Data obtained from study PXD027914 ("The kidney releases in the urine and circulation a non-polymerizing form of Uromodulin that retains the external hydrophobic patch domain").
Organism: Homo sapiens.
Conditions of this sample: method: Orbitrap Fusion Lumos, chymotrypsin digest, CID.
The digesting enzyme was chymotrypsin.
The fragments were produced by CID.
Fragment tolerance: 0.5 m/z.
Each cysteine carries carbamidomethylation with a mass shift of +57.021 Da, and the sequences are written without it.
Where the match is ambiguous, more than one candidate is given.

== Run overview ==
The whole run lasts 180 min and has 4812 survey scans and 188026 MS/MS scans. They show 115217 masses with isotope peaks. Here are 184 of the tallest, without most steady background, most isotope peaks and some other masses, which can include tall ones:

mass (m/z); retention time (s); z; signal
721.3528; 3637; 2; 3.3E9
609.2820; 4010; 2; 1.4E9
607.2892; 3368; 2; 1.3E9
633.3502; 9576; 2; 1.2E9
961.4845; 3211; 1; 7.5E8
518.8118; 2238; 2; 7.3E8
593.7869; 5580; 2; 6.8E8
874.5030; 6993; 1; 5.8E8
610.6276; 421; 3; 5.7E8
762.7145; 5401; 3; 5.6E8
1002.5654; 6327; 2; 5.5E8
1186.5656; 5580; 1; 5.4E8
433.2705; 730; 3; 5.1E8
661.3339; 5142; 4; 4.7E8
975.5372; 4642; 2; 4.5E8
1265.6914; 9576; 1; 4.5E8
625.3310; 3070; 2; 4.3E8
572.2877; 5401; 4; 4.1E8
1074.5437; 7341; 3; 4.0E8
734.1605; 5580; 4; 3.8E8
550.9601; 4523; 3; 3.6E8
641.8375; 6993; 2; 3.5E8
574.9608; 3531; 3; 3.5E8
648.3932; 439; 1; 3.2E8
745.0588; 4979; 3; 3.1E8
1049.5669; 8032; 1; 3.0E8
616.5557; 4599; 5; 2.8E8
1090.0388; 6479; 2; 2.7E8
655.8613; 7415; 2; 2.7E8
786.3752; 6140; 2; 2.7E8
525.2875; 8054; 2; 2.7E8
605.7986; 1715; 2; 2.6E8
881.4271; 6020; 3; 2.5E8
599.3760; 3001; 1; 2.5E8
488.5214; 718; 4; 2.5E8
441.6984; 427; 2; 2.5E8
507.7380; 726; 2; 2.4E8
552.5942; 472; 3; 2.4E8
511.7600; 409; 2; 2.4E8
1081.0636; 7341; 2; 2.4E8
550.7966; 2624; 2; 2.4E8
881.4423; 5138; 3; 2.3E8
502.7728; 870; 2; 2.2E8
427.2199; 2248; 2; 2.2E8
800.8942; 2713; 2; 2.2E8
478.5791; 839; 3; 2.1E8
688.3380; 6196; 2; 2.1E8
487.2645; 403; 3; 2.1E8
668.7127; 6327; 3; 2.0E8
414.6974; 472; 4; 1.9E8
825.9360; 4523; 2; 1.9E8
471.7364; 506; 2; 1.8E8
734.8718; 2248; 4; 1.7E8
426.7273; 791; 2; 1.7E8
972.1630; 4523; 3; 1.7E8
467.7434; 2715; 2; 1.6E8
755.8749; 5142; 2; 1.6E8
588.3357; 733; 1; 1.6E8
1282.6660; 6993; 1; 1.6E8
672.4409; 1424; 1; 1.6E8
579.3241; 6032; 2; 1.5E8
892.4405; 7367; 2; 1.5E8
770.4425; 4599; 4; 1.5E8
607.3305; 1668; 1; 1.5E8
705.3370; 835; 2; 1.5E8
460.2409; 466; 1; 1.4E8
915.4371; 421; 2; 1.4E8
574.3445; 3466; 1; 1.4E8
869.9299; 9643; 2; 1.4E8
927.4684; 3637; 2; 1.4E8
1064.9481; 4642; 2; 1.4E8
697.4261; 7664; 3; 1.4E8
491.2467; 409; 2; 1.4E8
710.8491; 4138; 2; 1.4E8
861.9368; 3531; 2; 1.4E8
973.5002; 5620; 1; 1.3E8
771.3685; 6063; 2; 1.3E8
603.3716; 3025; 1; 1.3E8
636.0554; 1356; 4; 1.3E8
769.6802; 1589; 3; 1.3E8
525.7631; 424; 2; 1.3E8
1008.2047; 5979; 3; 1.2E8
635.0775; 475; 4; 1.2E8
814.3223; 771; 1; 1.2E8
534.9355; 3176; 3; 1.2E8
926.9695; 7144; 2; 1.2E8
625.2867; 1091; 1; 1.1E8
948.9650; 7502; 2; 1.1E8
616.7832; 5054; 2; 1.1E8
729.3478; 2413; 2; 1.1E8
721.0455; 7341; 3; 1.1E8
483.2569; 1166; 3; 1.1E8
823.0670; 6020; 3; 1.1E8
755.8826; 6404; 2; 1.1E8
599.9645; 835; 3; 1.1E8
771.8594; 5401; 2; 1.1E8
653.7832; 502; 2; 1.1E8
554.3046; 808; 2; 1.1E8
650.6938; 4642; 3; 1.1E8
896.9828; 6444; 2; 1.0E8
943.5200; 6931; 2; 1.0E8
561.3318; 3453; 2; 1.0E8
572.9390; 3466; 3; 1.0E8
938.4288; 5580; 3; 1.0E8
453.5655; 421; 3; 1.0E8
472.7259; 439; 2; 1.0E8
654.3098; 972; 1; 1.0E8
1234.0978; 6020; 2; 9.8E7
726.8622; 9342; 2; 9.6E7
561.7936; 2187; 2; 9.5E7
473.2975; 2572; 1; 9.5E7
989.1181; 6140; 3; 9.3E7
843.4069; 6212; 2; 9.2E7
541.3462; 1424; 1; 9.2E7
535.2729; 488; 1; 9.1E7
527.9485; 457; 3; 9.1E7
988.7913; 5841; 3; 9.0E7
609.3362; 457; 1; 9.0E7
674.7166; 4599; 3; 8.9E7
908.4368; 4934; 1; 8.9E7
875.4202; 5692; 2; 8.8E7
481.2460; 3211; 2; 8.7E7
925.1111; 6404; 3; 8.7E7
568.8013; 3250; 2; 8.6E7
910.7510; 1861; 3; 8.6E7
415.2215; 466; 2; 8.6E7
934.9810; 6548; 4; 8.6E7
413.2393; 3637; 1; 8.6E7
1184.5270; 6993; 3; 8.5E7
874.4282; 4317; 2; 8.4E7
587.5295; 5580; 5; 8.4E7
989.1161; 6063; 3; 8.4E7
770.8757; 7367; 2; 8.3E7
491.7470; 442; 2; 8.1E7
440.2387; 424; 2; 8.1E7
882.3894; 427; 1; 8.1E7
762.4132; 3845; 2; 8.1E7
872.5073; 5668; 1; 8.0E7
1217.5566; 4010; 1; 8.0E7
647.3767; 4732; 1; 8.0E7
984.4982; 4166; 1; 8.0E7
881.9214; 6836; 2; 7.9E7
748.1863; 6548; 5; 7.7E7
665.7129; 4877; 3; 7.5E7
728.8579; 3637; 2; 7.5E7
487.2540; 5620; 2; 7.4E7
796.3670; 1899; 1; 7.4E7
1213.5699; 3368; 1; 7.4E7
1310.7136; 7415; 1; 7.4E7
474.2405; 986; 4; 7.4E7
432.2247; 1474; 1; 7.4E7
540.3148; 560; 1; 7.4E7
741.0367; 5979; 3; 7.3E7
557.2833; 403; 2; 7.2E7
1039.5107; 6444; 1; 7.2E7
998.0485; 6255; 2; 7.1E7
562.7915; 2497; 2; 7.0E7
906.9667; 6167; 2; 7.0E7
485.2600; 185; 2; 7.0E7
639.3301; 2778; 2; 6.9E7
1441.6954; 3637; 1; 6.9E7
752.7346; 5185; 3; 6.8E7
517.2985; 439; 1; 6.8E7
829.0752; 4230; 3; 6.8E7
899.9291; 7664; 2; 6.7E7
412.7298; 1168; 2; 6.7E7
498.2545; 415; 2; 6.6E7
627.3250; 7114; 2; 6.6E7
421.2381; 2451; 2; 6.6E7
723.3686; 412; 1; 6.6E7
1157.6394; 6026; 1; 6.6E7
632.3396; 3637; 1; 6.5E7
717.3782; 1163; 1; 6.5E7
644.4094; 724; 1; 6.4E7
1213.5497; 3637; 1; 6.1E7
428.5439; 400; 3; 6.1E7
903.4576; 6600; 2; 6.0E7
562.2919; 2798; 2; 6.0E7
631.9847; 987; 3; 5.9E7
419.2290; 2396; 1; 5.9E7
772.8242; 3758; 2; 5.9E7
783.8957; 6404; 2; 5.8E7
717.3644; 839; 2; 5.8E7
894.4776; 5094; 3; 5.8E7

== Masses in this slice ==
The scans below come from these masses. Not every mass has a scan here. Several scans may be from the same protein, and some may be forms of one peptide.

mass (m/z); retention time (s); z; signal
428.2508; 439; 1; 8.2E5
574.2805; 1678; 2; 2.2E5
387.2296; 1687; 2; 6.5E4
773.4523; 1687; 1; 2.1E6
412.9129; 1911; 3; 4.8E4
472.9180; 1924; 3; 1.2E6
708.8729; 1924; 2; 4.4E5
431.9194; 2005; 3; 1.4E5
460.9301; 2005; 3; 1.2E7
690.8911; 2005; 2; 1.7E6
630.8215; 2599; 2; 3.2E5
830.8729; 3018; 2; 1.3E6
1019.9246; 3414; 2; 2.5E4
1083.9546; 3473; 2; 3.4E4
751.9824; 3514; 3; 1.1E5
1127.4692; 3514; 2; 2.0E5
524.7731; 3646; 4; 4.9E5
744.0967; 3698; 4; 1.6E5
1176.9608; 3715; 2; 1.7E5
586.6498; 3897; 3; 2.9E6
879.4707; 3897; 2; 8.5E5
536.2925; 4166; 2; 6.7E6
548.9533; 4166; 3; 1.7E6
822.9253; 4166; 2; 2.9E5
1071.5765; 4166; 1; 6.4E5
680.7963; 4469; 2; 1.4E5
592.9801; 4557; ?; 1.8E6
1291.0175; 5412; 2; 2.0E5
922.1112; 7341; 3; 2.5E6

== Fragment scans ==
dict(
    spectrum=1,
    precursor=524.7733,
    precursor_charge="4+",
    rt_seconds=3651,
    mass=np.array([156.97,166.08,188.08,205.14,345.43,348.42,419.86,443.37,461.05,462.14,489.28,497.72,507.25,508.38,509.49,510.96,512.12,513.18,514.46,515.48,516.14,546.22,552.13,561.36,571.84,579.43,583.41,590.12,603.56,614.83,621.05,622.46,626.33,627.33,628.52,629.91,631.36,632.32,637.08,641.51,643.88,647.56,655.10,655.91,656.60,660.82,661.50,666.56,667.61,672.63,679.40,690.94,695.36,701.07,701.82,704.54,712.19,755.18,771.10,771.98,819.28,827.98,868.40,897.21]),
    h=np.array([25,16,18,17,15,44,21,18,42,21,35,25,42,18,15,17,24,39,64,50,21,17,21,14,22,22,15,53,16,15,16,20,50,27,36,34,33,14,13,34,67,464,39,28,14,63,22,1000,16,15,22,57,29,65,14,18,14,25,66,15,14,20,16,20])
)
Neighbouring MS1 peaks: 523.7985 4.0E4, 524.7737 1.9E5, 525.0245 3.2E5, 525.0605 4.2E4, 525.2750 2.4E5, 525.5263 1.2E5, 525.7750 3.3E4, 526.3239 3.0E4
Peak annotations:
- 489.28: y4
- 626.33: y5
- 690.94: y12++
- 771.10: y13++
- 666.56: y18+++
- 156.97: b2
- 629.91: b12++
- 679.40: b13++
- 647.56: y11++ or y17+++
- 627.33: y5 M+1
Proposed peptides:
1) VGGDNLCSGRLEVLHKGVW	confident

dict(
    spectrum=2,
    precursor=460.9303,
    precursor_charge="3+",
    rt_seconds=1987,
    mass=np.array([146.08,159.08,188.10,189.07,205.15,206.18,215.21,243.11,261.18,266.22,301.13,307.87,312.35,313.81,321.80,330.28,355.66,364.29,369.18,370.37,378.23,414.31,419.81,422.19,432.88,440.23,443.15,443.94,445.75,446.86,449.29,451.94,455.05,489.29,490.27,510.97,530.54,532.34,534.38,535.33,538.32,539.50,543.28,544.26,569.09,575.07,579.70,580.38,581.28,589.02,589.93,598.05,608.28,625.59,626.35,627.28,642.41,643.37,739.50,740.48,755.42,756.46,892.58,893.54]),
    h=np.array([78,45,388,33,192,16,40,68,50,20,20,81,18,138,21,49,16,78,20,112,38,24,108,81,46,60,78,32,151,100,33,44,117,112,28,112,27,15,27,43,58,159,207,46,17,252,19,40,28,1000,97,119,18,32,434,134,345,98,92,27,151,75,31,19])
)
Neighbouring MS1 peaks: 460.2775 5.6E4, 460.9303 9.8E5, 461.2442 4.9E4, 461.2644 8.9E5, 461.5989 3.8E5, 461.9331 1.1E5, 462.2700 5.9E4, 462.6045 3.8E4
Compared with scan 1, the neutral mass is about 715.30 Da lighter. Recurring here: scan 1's y4 and y5. Moved by the same mass, divided by the ion's charge: that scan's b13++ to 321.80 (b6++ here).
Peak annotations:
- 205.15: y1
- 489.29: y4
- 626.35: y5
- 313.81: y5++
- 739.50: y6
- 370.37: y6++
- 419.81: y7++
- 301.13: b3
- 414.31: b4
- 543.28: b5
- 642.41: b6
- 321.80: b6++
- 755.42: b7
- 378.23: b7++
- 892.58: b8
- 510.97: b9++
- 539.50: b10++
- 589.02: b11++
- 188.10: y1-NH3
- 455.05: precursor-H2O+++
- 159.08: immonium W
- 490.27: y4 M+1
- 544.26: b5 M+1
- 627.28: y5 M+1
- 643.37: b6 M+1
- 740.48: y6 M+1
- 756.46: b7 M+1
- 893.54: b8 M+1
Proposed peptides:
1) SGRLEVLHKGVW	confident

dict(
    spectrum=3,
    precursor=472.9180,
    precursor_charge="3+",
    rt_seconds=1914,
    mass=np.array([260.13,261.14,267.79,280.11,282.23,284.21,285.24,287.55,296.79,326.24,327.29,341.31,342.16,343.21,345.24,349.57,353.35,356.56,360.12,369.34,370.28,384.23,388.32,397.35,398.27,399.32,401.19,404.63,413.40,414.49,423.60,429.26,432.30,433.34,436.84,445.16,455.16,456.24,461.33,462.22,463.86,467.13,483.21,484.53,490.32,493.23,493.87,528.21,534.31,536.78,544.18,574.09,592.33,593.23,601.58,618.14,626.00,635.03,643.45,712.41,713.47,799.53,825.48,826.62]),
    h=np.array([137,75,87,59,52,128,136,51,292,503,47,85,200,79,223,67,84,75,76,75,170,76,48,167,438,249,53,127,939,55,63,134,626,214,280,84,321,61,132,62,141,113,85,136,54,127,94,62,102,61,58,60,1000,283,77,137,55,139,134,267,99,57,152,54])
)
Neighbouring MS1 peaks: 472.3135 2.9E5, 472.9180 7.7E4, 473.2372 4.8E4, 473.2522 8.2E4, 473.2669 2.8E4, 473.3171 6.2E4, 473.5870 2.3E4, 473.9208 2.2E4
Peak annotations:
- 345.24: y3
- 432.30: y4
- 592.33: y5
- 296.79: y5++
- 353.35: y6++
- 369.34: b3
- 712.41: b7
- 825.48: b8
- 413.40: b8++
- 493.23: b9++
- 536.78: b10++
- 643.45: b12++
- 341.31: a3
- 467.13: precursor-H2O+++
- 433.34: y4 M+1
- 593.23: y5 M+1
- 713.47: b7 M+1
- 826.62: b8 M+1
Proposed peptides:
1) RLVGGDNLCSGRL	confident

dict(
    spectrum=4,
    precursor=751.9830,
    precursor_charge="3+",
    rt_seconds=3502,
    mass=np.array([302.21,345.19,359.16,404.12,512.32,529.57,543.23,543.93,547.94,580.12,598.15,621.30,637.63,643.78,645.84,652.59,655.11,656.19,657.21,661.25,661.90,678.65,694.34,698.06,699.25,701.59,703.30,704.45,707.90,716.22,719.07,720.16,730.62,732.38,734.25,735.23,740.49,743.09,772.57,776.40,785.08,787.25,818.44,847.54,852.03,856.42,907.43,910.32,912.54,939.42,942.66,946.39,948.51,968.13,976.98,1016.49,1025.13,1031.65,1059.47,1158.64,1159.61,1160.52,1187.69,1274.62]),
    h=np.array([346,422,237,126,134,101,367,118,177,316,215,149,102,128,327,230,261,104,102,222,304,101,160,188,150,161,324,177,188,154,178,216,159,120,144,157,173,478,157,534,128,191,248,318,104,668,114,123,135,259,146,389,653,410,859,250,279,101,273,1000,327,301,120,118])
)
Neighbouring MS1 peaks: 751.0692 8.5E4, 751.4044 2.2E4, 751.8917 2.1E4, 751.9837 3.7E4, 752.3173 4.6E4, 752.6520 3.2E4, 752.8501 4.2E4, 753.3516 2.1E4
Peak annotations:
- 302.21: y2
- 359.16: y3
- 543.23: y5
- 703.30: y6
- 818.44: y7
- 946.39: y8
- 1059.47: y9
- 787.25: y14++
- 512.32: b9++
- 547.94: b10++
- 598.15: b11++
- 655.11: b12++
- 719.07: b13++
- 776.40: b14++
- 856.42: b15++
- 948.51: b17++
- 976.98: b18++
- 720.16: b7-H2O
- 645.84: b12-H2O++
- 847.54: b15-H2O++
- 939.42: b17-H2O++
- 968.13: b18-H2O++
- 1016.49: b19-H2O++
- 704.45: y6 M+1
Proposed peptides:
1) SQMSCSGREATLQDCPSGPW	confident

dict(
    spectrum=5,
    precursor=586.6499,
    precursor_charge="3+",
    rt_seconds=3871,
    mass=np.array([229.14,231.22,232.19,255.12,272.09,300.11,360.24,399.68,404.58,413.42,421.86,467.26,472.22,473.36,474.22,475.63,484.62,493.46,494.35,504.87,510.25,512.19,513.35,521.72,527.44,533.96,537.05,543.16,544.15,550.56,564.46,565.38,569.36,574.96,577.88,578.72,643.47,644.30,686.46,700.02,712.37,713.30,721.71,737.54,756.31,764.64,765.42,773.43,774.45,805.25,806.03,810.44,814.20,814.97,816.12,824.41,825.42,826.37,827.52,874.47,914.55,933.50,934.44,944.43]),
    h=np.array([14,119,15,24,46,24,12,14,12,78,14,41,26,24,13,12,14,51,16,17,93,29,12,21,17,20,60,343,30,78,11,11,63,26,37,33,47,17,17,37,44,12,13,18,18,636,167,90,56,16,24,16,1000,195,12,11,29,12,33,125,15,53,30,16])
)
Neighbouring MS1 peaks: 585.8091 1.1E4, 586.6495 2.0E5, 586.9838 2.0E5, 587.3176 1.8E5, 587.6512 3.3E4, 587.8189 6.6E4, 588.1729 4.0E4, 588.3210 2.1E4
Compared with scan 3, the neutral mass is about 341.20 Da heavier. Shared peaks include that scan's b7, b8, b8++, b9++ and b12++. Shifted by that mass: that scan's y4 to 773.43 (y7 here), y5 to 933.50 (y8 here).
Peak annotations:
- 231.22: y2
- 773.43: y7
- 933.50: y8
- 712.37: b7
- 825.42: b8
- 413.42: b8++
- 493.46: b9++
- 643.47: b12++
- 700.02: b13++
- 764.64: b14++
- 510.25: b14+++
- 814.20: b15++
- 543.16: b15+++
- 713.30: b7 M+1
- 774.45: y7 M+1
- 826.37: b8 M+1
- 934.44: y8 M+1
Proposed peptides:
1) RLVGGDNLCSGRLEVL	confident

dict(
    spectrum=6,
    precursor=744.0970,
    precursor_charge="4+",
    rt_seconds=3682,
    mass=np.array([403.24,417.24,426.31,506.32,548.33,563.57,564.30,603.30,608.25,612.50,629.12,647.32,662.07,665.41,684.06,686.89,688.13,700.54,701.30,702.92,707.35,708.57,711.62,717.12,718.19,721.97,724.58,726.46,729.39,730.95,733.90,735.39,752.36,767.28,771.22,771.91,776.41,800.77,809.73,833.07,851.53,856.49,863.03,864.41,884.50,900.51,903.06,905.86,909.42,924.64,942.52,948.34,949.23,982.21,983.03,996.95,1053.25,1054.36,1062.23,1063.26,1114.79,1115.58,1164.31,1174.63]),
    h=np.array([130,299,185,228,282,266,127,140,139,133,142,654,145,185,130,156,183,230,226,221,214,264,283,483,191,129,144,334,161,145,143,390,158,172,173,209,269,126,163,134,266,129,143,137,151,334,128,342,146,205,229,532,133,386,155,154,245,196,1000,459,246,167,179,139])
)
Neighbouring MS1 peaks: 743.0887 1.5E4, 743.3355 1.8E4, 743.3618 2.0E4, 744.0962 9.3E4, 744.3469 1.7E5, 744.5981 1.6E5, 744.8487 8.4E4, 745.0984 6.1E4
Peak annotations:
- 548.33: y4
- 647.32: y5
- 717.12: y12++
- 924.64: y15++
- 982.21: y16++
- 1062.23: y17++
- 608.25: b5
- 665.41: b6
- 752.36: b7
- 851.53: b8
- 426.31: b8++
- 506.32: b9++
- 864.41: b15++
- 1114.79: b19++
- 1164.31: b20++
- 905.86: b23+++
- 948.34: b24+++
- 729.39: y6-NH3
- 735.39: b7-NH3 or y18-H2O+++
Proposed peptides:
1) HKGVWGSVCDDNWGEKEDQVVCKQL	confident

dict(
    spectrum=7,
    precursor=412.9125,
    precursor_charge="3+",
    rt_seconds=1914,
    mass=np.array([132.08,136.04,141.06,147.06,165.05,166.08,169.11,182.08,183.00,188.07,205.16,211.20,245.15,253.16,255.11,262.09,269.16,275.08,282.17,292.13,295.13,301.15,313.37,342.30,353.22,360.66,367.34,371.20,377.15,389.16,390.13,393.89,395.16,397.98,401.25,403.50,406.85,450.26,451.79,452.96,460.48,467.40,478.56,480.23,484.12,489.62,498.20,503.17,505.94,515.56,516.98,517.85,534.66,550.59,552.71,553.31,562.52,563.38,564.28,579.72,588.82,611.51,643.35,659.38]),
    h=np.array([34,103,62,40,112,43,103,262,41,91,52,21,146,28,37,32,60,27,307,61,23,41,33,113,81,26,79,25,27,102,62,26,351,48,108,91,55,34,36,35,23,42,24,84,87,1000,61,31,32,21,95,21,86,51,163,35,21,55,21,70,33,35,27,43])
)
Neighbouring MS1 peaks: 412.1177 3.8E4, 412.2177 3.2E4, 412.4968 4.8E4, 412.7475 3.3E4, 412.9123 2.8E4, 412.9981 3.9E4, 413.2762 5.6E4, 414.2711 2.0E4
Against scan 2, this peptide measures about 144.05 Da lighter. Recurring here: scan 2's y1 and y4. Moved by the same mass, divided by the ion's charge: that scan's b7 to 611.51 (b5 here), b11++ to 516.98 (b9++ here).
Peak annotations:
- 205.16: y1
- 489.62: y4
- 245.15: y4++
- 484.12: y8++
- 136.04: b2++
- 611.51: b5
- 516.98: b9++
- 480.23: b4-H2O
- 371.20: a3
Proposed peptides:
1) RLEVLHKGVW	confident

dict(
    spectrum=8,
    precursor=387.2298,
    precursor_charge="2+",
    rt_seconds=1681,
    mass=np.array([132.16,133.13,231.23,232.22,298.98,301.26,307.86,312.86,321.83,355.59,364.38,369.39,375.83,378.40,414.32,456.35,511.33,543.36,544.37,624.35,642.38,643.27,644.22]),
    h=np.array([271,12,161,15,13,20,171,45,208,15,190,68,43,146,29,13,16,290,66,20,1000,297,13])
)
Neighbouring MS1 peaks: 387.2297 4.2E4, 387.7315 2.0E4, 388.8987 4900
Relative to scan 2, the neutral mass is about 607.32 Da lighter. The peaks in common include scan 2's b3, b4, b5, b6 and b6++. Shifted by that mass: scan 2's y6 to 132.16 (y1 here).
Peak annotations:
- 132.16: y1
- 231.23: y2
- 301.26: b3
- 414.32: b4
- 543.36: b5
- 642.38: b6
- 321.83: b6++
- 312.86: b6-H2O++
- 378.40: precursor-H2O++
- 544.37: b5 M+1
- 643.27: b6 M+1
Proposed peptides:
1) SGRLEVL	confident

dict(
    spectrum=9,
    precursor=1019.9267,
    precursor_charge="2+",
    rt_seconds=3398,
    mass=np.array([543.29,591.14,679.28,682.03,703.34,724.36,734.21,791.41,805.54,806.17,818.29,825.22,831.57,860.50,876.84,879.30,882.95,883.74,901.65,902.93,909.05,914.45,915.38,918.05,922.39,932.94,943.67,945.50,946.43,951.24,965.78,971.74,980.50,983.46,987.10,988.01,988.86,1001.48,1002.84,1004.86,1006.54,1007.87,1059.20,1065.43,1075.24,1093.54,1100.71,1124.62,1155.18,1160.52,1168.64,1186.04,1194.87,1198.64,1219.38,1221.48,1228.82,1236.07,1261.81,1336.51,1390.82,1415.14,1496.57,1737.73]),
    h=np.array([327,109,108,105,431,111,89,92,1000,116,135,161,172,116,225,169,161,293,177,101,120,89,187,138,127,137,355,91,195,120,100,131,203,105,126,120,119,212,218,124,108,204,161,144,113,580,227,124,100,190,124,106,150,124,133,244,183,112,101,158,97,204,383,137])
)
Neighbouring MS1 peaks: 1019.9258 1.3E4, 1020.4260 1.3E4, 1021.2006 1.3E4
Relative to scan 4, this peptide measures about 215.09 Da lighter. Shared peaks include that scan's y5, y6, y7 and y8.
Peak annotations:
- 543.29: y5
- 703.34: y6
- 818.29: y7
- 946.43: y8
- 1160.52: y10
- 679.28: b6
- 879.30: b8
- 980.50: b9
- 1093.54: b10
- 1221.48: b11
- 1336.51: b12
- 1496.57: b13
- 1737.73: b16
- 918.05: b17++
Proposed peptides:
1) MSCSGREATLQDCPSGPW	confident

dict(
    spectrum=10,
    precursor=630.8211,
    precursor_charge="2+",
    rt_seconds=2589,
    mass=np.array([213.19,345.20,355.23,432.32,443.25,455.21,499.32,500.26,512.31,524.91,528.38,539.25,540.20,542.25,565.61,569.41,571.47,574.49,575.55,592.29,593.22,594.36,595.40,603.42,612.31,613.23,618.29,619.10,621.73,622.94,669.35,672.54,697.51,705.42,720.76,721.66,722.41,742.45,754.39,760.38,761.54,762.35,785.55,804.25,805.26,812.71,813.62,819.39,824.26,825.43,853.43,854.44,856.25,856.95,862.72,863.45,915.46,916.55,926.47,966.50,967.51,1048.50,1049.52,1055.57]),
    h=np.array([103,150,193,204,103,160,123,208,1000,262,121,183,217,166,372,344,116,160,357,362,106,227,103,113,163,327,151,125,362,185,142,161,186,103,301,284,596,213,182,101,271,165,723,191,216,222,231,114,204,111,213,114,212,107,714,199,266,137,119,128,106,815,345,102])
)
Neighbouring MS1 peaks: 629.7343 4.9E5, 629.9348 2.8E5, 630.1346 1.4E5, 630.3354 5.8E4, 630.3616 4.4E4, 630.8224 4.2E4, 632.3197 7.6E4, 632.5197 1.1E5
Relative to scan 3, this peptide measures about 156.10 Da lighter. Shared peaks include that scan's y3, y4 and y5. Shifted by that mass: scan 3's b3 to 213.19 (b2 here), b8 to 669.35 (b7 here).
Peak annotations:
- 345.20: y3
- 432.32: y4
- 592.29: y5
- 705.42: y6
- 819.39: y7
- 1048.50: y10
- 524.91: y10++
- 574.49: y11++
- 213.19: b2
- 669.35: b7
- 539.25: b6-NH3
- 565.61: b11++ or y11-H2O++
- 621.73: precursor-H2O++
- 593.22: y5 M+1
- 1049.52: y10 M+1
Proposed peptides:
1) LVGGDNLCSGRL	confident

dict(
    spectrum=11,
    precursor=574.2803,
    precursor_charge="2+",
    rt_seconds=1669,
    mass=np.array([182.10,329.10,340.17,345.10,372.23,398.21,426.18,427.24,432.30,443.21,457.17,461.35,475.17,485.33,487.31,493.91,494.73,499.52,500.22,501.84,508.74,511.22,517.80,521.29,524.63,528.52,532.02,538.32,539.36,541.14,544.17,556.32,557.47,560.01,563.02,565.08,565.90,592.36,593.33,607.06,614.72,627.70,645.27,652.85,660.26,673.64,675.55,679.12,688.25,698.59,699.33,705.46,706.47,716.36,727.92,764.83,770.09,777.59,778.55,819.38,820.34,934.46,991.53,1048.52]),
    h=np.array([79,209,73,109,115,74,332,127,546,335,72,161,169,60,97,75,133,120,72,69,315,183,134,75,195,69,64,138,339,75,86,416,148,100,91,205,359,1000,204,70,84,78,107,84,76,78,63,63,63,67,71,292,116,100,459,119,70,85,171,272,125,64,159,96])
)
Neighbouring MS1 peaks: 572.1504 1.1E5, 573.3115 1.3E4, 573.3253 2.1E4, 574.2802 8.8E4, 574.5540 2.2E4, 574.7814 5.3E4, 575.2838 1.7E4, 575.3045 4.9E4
Against scan 10, this peptide measures about 113.08 Da lighter. Shared peaks include that scan's y4, y5, y6, y7 and y10. Moved by the same mass: that scan's b7 to 556.32 (b6 here).
Peak annotations:
- 432.30: y4
- 592.36: y5
- 705.46: y6
- 819.38: y7
- 934.46: y8
- 991.53: y9
- 1048.52: y10
- 329.10: b4
- 443.21: b5
- 556.32: b6
- 716.36: b7
- 508.74: b10++
- 426.18: b5-NH3
- 538.32: b6-H2O
- 699.33: b7-NH3
- 427.24: b5-NH3 M+1
- 557.47: b6 M+1
- 593.33: y5 M+1
- 706.47: y6 M+1
- 820.34: y7 M+1
Proposed peptides:
1) VGGDNLCSGRL	confident

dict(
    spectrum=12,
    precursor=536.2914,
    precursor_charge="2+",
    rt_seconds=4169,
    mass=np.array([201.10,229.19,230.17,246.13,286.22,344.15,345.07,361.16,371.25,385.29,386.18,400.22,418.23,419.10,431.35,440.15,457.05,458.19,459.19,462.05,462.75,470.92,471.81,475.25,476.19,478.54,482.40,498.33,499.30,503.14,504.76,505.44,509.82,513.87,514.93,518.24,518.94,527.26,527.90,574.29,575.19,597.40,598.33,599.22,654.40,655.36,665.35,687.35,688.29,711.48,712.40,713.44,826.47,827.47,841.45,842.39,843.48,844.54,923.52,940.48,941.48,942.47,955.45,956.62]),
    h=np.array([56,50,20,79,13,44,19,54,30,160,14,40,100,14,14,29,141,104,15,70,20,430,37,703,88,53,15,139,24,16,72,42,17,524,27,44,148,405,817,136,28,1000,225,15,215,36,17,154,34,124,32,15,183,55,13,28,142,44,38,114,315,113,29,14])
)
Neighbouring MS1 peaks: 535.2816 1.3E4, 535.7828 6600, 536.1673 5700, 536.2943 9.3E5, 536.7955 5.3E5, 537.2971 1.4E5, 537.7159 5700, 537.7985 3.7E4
Peak annotations:
- 246.13: y2
- 361.16: y3
- 418.23: y4
- 475.25: y5
- 574.29: y6
- 687.35: y7
- 843.48: y8
- 385.29: b3
- 498.33: b4
- 597.40: b5
- 654.40: b6
- 711.48: b7
- 826.47: b8
- 940.48: b9
- 470.92: b9++
- 344.15: y3-NH3
- 400.22: y4-H2O
- 923.52: b9-NH3
- 201.10: a2
- 527.26: precursor-H2O++
- 386.18: b3 M+1
- 419.10: y4 M+1
- 476.19: y5 M+1
- 499.30: b4 M+1
- 575.19: y6 M+1
- 598.33: b5 M+1
- 655.36: b6 M+1
- 688.29: y7 M+1
- 712.40: b7 M+1
- 827.47: b8 M+1
- 844.54: y8 M+1
Proposed peptides:
1) DLRLVGGDNL	confident

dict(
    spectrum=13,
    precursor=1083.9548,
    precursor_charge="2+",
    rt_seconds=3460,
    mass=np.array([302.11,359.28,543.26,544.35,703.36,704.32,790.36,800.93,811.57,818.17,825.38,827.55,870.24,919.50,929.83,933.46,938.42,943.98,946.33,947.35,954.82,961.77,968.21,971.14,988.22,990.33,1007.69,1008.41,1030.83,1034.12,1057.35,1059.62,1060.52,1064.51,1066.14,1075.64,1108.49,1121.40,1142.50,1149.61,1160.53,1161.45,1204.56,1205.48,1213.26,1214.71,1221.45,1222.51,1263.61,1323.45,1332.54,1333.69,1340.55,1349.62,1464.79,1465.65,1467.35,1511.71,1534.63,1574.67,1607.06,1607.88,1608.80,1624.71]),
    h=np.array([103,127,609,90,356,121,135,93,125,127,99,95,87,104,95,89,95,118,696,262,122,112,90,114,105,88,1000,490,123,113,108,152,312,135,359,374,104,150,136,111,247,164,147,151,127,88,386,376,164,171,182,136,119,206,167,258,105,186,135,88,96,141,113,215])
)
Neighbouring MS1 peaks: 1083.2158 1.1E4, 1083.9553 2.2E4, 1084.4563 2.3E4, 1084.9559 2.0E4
Relative to scan 4, the neutral mass is about 87.03 Da lighter. Shared peaks include that scan's y2, y3, y5, y6, y7, y8 and y9.
Peak annotations:
- 302.11: y2
- 359.28: y3
- 543.26: y5
- 703.36: y6
- 818.17: y7
- 946.33: y8
- 1059.62: y9
- 1160.53: y10
- 1007.69: b9
- 1108.49: b10
- 1221.45: b11
- 1349.62: b12
- 1464.79: b13
- 1624.71: b14
- 1142.50: y10-H2O
- 790.36: b7-NH3
- 919.50: b8-NH3
- 990.33: b9-NH3
- 1204.56: b11-NH3
- 1332.54: b12-NH3
- 544.35: y5 M+1
- 704.32: y6 M+1
- 947.35: y8 M+1
- 1161.45: y10 M+1
- 1222.51: b11 M+1
- 1333.69: b12-NH3 M+1
Proposed peptides:
1) QMSCSGREATLQDCPSGPW	confident

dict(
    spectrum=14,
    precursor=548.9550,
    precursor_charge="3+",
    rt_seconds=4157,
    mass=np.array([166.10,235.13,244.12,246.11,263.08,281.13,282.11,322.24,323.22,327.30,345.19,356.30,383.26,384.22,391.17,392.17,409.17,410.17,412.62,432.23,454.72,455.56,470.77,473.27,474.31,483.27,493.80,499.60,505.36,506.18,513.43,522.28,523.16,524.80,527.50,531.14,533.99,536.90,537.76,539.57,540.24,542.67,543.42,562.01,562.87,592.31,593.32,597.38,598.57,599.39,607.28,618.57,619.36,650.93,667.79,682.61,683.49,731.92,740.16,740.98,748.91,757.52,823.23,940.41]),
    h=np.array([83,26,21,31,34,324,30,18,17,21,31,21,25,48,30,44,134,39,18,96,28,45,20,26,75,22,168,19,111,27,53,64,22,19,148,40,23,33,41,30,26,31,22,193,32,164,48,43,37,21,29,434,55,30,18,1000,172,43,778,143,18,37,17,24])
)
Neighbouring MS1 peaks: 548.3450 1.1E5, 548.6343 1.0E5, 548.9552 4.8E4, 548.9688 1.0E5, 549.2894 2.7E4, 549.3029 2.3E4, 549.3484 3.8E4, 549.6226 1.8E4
Relative to scan 3, the neutral mass is about 228.11 Da heavier. The peaks in common include that scan's y3, y4 and y5. Shifted by that mass, divided by the ion's charge: that scan's b3 to 597.38 (b5 here), b7 to 940.41 (b9 here), b8++ to 527.50 (b10++ here), b9++ to 607.28 (b11++ here), b10++ to 650.93 (b12++ here).
Peak annotations:
- 345.19: y3
- 432.23: y4
- 592.31: y5
- 597.38: b5
- 356.30: b7++
- 940.41: b9
- 470.77: b9++
- 527.50: b10++
- 607.28: b11++
- 650.93: b12++
- 593.32: y5 M+1
Proposed peptides:
1) DLRLVGGDNLCSGRL	fairly confident

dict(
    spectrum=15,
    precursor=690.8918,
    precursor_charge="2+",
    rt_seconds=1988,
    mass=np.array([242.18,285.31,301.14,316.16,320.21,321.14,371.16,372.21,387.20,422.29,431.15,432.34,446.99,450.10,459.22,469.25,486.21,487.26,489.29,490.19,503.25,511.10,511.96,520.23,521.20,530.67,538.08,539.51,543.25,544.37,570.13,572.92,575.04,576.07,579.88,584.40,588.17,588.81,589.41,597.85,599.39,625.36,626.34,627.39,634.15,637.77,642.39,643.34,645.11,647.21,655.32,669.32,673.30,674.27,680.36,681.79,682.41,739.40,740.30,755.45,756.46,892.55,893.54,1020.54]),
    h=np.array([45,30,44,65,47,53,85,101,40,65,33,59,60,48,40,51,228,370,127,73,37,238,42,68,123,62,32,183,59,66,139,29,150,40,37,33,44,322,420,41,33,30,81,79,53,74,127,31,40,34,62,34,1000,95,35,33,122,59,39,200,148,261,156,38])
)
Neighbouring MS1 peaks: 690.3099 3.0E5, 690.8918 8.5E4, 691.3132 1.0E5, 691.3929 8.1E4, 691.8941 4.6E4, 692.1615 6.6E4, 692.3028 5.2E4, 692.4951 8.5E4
Same neutral mass as scan 2, at another charge and at about the same time. Shared peaks include that scan's b7, b8, b9++, b10++, b11++, y4, y5 and y6.
Peak annotations:
- 489.29: y4
- 626.34: y5
- 739.40: y6
- 301.14: b3
- 543.25: b5
- 642.39: b6
- 755.45: b7
- 892.55: b8
- 1020.54: b9
- 511.10: b9++
- 539.51: b10++
- 588.81: b11++
- 625.36: b6-NH3
- 643.34: b6 M+1
- 893.54: b8 M+1
Proposed peptides:
1) SGRLEVLHKGVW	confident

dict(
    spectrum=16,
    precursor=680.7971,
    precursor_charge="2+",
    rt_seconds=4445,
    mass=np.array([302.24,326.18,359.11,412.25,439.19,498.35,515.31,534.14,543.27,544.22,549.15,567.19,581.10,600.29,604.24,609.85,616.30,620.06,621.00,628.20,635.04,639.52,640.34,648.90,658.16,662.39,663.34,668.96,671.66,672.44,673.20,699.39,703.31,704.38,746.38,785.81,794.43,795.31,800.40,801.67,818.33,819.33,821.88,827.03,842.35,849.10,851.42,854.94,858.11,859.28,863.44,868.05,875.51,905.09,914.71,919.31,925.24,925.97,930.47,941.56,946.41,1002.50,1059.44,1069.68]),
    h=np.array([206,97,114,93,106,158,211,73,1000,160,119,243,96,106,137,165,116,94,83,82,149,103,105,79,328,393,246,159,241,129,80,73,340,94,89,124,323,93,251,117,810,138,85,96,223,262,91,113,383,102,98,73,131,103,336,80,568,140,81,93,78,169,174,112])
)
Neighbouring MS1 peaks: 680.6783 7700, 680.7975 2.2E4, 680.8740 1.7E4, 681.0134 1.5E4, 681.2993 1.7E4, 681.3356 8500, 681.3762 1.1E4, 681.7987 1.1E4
Against scan 9, this peptide measures about 678.26 Da lighter. The peaks in common include that scan's y6, y7 and y8.
Peak annotations:
- 359.11: y3
- 703.31: y6
- 818.33: y7
- 946.41: y8
- 1002.50: b9
- 640.34: b6-H2O
- 515.31: a5
- 302.24: y2 or b3
- 543.27: y5 or b5
- 800.40: b7-H2O or y7-H2O
- 1059.44: y9 or b10
- 671.66: precursor-H2O++
- 704.38: y6 M+1
- 819.33: y7 M+1
Proposed peptides:
1) EATLQDCPSGPW	confident

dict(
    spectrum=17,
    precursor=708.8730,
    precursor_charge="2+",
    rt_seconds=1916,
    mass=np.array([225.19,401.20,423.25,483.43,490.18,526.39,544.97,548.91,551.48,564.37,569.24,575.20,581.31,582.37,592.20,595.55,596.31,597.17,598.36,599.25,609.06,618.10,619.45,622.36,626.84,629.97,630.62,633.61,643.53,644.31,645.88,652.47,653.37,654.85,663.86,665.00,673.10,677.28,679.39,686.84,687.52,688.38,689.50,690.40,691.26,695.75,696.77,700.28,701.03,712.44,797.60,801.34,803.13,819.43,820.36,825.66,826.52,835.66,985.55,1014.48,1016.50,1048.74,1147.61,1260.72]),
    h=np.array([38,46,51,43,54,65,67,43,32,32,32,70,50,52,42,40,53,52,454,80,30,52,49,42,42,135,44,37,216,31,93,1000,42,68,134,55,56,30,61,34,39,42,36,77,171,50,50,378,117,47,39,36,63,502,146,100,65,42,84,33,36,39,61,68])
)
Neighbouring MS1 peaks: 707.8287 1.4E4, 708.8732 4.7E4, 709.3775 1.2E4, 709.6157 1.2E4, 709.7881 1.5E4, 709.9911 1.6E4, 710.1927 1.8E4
The same neutral mass as scan 3, at another charge and at about the same time. The peaks in common include scan 3's b7, b8, b12++ and y5.
Peak annotations:
- 592.20: y5
- 819.43: y7
- 1147.61: y11
- 1260.72: y12
- 483.43: b5
- 598.36: b6
- 712.44: b7
- 825.66: b8
- 985.55: b9
- 643.53: b12++
- 688.38: y6-NH3
- 581.31: b6-NH3
- 700.28: precursor-H2O++
- 599.25: b6 M+1
- 820.36: y7 M+1
- 826.52: b8 M+1
Proposed peptides:
1) RLVGGDNLCSGRL	confident

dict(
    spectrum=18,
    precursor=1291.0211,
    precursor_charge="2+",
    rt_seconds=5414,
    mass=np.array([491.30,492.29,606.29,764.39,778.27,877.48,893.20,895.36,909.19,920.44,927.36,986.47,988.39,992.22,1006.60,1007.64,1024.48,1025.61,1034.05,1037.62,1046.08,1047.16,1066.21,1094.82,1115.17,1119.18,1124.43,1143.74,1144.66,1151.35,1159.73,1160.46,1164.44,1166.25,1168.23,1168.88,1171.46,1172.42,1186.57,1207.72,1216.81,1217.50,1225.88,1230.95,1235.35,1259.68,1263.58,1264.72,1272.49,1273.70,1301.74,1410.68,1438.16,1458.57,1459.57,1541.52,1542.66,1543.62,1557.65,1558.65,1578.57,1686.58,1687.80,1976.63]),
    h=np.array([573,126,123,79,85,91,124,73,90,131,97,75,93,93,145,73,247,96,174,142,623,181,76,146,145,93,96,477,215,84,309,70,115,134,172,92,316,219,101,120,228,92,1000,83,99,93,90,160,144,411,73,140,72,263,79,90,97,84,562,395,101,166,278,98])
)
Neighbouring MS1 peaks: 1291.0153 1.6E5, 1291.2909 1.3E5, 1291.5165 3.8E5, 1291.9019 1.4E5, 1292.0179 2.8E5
Peak annotations:
- 491.30: y4
- 606.29: y5
- 895.36: y7
- 1024.48: y8
- 1410.68: y11
- 927.36: b8
- 1171.46: b10
- 1272.49: b11
- 1458.57: b12
- 1557.65: b13
- 1686.58: b14
- 988.39: b16++
- 1046.08: b17++
- 1225.88: b20++
- 492.29: y4 M+1
- 1025.61: y8 M+1
- 1172.42: b10 M+1
- 1459.57: b12 M+1
- 1558.65: b13 M+1
Proposed peptides:
1) GKNTCNHDEDTWVECEDPFDL	confident

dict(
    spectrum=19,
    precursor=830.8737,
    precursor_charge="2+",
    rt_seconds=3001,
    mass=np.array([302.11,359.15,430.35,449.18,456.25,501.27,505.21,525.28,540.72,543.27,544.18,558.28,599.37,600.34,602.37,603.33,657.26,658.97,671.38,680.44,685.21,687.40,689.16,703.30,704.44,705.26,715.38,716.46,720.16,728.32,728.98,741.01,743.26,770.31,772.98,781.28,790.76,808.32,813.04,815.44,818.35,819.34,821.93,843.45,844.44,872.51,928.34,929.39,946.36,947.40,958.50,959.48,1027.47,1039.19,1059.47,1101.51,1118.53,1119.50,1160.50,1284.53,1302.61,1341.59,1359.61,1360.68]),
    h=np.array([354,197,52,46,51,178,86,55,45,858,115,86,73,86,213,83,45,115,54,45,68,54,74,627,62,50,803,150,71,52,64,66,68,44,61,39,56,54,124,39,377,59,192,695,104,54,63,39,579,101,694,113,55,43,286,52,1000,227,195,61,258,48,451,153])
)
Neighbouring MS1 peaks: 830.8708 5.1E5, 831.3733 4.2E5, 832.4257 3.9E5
Compared with scan 16, this peptide measures about 300.15 Da heavier. The peaks in common include scan 16's y3, y6, y7 and y8. Moved by the same mass: scan 16's b9 to 1302.61 (b12 here).
Peak annotations:
- 302.11: y2
- 359.15: y3
- 543.27: y5
- 703.30: y6
- 818.35: y7
- 946.36: y8
- 1059.47: y9
- 1160.50: y10
- 430.35: b4
- 501.27: b5
- 602.37: b6
- 715.38: b7
- 843.45: b8
- 958.50: b9
- 1118.53: b10
- 1302.61: b12
- 1359.61: b13
- 525.28: y5-H2O
- 685.21: y6-H2O
- 928.34: y8-H2O
- 1101.51: b10-NH3
- 1284.53: b12-H2O
- 1341.59: b13-H2O
- 687.40: a7
- 815.44: a8
- 821.93: precursor-H2O++
- 544.18: y5 M+1
- 603.33: b6 M+1
- 704.44: y6 M+1
- 716.46: b7 M+1
- 819.34: y7 M+1
- 844.44: b8 M+1
- 947.40: y8 M+1
- 959.48: b9 M+1
- 1119.50: b10 M+1
Proposed peptides:
1) SGREATLQDCPSGPW	confident

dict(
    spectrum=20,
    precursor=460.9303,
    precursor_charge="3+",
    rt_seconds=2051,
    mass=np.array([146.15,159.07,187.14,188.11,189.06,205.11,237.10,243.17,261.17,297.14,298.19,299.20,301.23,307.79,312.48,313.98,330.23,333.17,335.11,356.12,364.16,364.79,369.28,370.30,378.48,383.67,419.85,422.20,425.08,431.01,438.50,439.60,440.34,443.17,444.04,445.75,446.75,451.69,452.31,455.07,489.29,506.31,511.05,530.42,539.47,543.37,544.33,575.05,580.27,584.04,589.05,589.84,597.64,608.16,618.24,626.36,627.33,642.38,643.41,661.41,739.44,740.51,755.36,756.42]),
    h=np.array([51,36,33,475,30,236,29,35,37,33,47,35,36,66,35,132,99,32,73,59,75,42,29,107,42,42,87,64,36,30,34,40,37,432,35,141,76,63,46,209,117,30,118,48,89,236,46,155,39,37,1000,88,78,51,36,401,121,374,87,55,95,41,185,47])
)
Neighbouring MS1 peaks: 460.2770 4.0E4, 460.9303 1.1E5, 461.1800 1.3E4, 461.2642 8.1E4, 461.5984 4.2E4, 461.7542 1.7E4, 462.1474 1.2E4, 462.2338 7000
The same precursor as scan 2. The peaks in common include scan 2's b11++, y1, y4, y5, y5++, y6, y6++ and y7++.
Peak annotations:
- 205.11: y1
- 489.29: y4
- 626.36: y5
- 313.98: y5++
- 739.44: y6
- 370.30: y6++
- 419.85: y7++
- 301.23: b3
- 543.37: b5
- 642.38: b6
- 755.36: b7
- 511.05: b9++
- 539.47: b10++
- 589.05: b11++
- 187.14: y1-H2O
- 188.11: y1-NH3
- 455.07: precursor-H2O+++
- 159.07: immonium W
- 544.33: b5 M+1
- 627.33: y5 M+1
- 643.41: b6 M+1
- 740.51: y6 M+1
- 756.42: b7 M+1
Proposed peptides:
1) SGRLEVLHKGVW	confident

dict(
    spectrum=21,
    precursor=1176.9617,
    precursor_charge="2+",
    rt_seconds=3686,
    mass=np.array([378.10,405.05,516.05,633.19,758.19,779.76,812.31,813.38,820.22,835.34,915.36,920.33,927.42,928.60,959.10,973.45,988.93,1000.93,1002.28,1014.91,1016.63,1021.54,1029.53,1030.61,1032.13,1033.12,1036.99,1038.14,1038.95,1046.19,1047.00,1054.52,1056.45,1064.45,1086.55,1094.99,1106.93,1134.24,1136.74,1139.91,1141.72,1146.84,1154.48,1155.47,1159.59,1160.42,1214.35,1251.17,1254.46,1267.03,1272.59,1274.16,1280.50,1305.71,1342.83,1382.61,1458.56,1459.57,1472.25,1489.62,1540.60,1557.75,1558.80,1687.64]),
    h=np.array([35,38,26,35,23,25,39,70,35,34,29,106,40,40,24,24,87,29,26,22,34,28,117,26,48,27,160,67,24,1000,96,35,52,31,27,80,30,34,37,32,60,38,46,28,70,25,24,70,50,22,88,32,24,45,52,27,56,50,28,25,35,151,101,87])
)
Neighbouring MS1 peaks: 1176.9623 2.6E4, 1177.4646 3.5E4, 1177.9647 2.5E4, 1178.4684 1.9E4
Relative to scan 18, the neutral mass is about 228.12 Da lighter. Shared peaks include scan 18's b8, b11, b12, b13 and b17++. Moved by the same mass: scan 18's y5 to 378.10 (y3 here).
Peak annotations:
- 378.10: y3
- 812.31: b7
- 927.42: b8
- 1056.45: b9
- 1272.59: b11
- 1458.56: b12
- 1557.75: b13
- 1046.19: b17++
- 1064.45: y8-NH3
- 1154.48: b10-NH3
- 1254.46: b11-H2O
- 1540.60: b13-NH3
- 1036.99: b17-H2O++
- 1155.47: b10-NH3 M+1
- 1459.57: b12 M+1
- 1558.80: b13 M+1
Proposed peptides:
1) GKNTCNHDEDTWVECEDPF	fairly confident

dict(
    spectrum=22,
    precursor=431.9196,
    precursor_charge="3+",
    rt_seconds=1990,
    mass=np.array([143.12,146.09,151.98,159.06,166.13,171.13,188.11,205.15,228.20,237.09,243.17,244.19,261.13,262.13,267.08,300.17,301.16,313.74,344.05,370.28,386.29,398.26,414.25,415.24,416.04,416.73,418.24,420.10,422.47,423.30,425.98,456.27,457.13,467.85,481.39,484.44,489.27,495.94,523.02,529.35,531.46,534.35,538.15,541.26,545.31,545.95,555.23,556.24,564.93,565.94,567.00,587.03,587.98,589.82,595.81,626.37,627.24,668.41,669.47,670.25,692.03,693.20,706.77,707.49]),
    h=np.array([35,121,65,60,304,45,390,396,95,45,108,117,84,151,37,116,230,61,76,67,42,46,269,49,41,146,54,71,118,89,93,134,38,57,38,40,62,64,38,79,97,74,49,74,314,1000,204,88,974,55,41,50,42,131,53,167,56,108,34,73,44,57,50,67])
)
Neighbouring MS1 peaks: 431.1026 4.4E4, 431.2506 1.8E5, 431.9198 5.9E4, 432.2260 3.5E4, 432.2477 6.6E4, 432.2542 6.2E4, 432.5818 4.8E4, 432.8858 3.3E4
Against scan 7, the neutral mass is about 57.02 Da heavier. Recurring here: that scan's y1, y4 and y8++. Shifted by that mass, divided by the ion's charge: scan 7's b5 to 668.41 (b6 here), b9++ to 545.31 (b10++ here).
Peak annotations:
- 205.15: y1
- 489.27: y4
- 626.37: y5
- 313.74: y5++
- 370.28: y6++
- 484.44: y8++
- 456.27: b4
- 555.23: b5
- 668.41: b6
- 495.94: b9++
- 545.31: b10++
- 188.11: y1-NH3
- 425.98: precursor-H2O+++
- 159.06: immonium W
- 457.13: b4 M+1
- 556.24: b5 M+1
- 627.24: y5 M+1
- 669.47: b6 M+1
Proposed peptides:
1) GRLEVLHKGVW	confident

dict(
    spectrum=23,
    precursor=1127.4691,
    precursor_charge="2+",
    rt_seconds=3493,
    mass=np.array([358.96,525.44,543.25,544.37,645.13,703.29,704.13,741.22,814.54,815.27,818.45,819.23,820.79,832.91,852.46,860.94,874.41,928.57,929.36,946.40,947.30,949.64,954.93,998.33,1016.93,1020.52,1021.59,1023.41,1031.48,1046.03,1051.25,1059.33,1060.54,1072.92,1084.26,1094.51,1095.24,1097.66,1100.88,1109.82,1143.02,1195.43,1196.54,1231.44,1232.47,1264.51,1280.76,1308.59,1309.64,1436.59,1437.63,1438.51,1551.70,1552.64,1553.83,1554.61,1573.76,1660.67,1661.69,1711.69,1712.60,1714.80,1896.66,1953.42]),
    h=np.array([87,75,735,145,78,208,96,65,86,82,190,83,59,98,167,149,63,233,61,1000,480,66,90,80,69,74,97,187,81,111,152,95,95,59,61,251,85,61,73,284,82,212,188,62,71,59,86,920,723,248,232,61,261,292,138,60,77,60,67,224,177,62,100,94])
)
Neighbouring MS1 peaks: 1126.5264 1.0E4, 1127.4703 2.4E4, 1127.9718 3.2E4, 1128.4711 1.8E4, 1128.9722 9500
Same neutral mass as scan 4, in a different charge state and at about the same time. Shared peaks include scan 4's y5, y6, y7, y8 and y9.
Peak annotations:
- 543.25: y5
- 703.29: y6
- 818.45: y7
- 946.40: y8
- 1059.33: y9
- 1231.44: y11
- 1573.76: y14
- 1660.67: y15
- 1084.26: y19++
- 1023.41: b9
- 1094.51: b10
- 1195.43: b11
- 1308.59: b12
- 1436.59: b13
- 1551.70: b14
- 1711.69: b15
- 544.37: y5 M+1
- 704.13: y6 M+1
- 947.30: y8 M+1
- 1196.54: b11 M+1
- 1309.64: b12 M+1
- 1437.63: b13 M+1
- 1552.64: b14 M+1
- 1661.69: y15 M+1
- 1712.60: b15 M+1
Proposed peptides:
1) SQMSCSGREATLQDCPSGPW	confident

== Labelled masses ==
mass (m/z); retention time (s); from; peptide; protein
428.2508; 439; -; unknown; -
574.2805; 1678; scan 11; VGGDNLCSGRL; CD5L
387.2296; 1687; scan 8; SGRLEVL; CD5L
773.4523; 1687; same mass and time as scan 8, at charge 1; SGRLEVL; CD5L
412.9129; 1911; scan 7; RLEVLHKGVW; CD5L
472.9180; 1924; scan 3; RLVGGDNLCSGRL; CD5L
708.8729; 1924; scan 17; RLVGGDNLCSGRL; CD5L
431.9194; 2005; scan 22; GRLEVLHKGVW; CD5L
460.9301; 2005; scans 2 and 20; SGRLEVLHKGVW; CD5L
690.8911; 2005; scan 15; SGRLEVLHKGVW; CD5L
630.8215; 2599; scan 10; LVGGDNLCSGRL; CD5L
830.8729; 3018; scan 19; SGREATLQDCPSGPW; CD5L
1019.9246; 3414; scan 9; MSCSGREATLQDCPSGPW; CD5L
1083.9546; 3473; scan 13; QMSCSGREATLQDCPSGPW; CD5L
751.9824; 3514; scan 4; SQMSCSGREATLQDCPSGPW; CD5L
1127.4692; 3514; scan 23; SQMSCSGREATLQDCPSGPW; CD5L
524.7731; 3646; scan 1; VGGDNLCSGRLEVLHKGVW; CD5L
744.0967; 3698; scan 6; HKGVWGSVCDDNWGEKEDQVVCKQL; CD5L
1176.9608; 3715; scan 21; GKNTCNHDEDTWVECEDPF; CD5L
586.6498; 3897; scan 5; RLVGGDNLCSGRLEVL; CD5L
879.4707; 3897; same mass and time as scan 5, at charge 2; RLVGGDNLCSGRLEVL; CD5L
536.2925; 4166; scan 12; DLRLVGGDNL; CD5L
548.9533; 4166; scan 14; DLRLVGGDNLCSGRL; CD5L
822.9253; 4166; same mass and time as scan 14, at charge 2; DLRLVGGDNLCSGRL; CD5L
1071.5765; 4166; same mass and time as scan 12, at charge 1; DLRLVGGDNL; CD5L
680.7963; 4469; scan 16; EATLQDCPSGPW; CD5L
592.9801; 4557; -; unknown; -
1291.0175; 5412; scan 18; GKNTCNHDEDTWVECEDPFDL; CD5L
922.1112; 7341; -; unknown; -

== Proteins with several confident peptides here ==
- Scans 1, 2, 3, 4, 5, 6, 7, 8, 9, 10, 11, 12, 13, 14, 15, 16, 17, 18, 19, 20, 21, 22 and 23: 19 peptides of CD5 antigen-like (CD5L, O43866). These scans cover residues 204-285 of its 347 residues.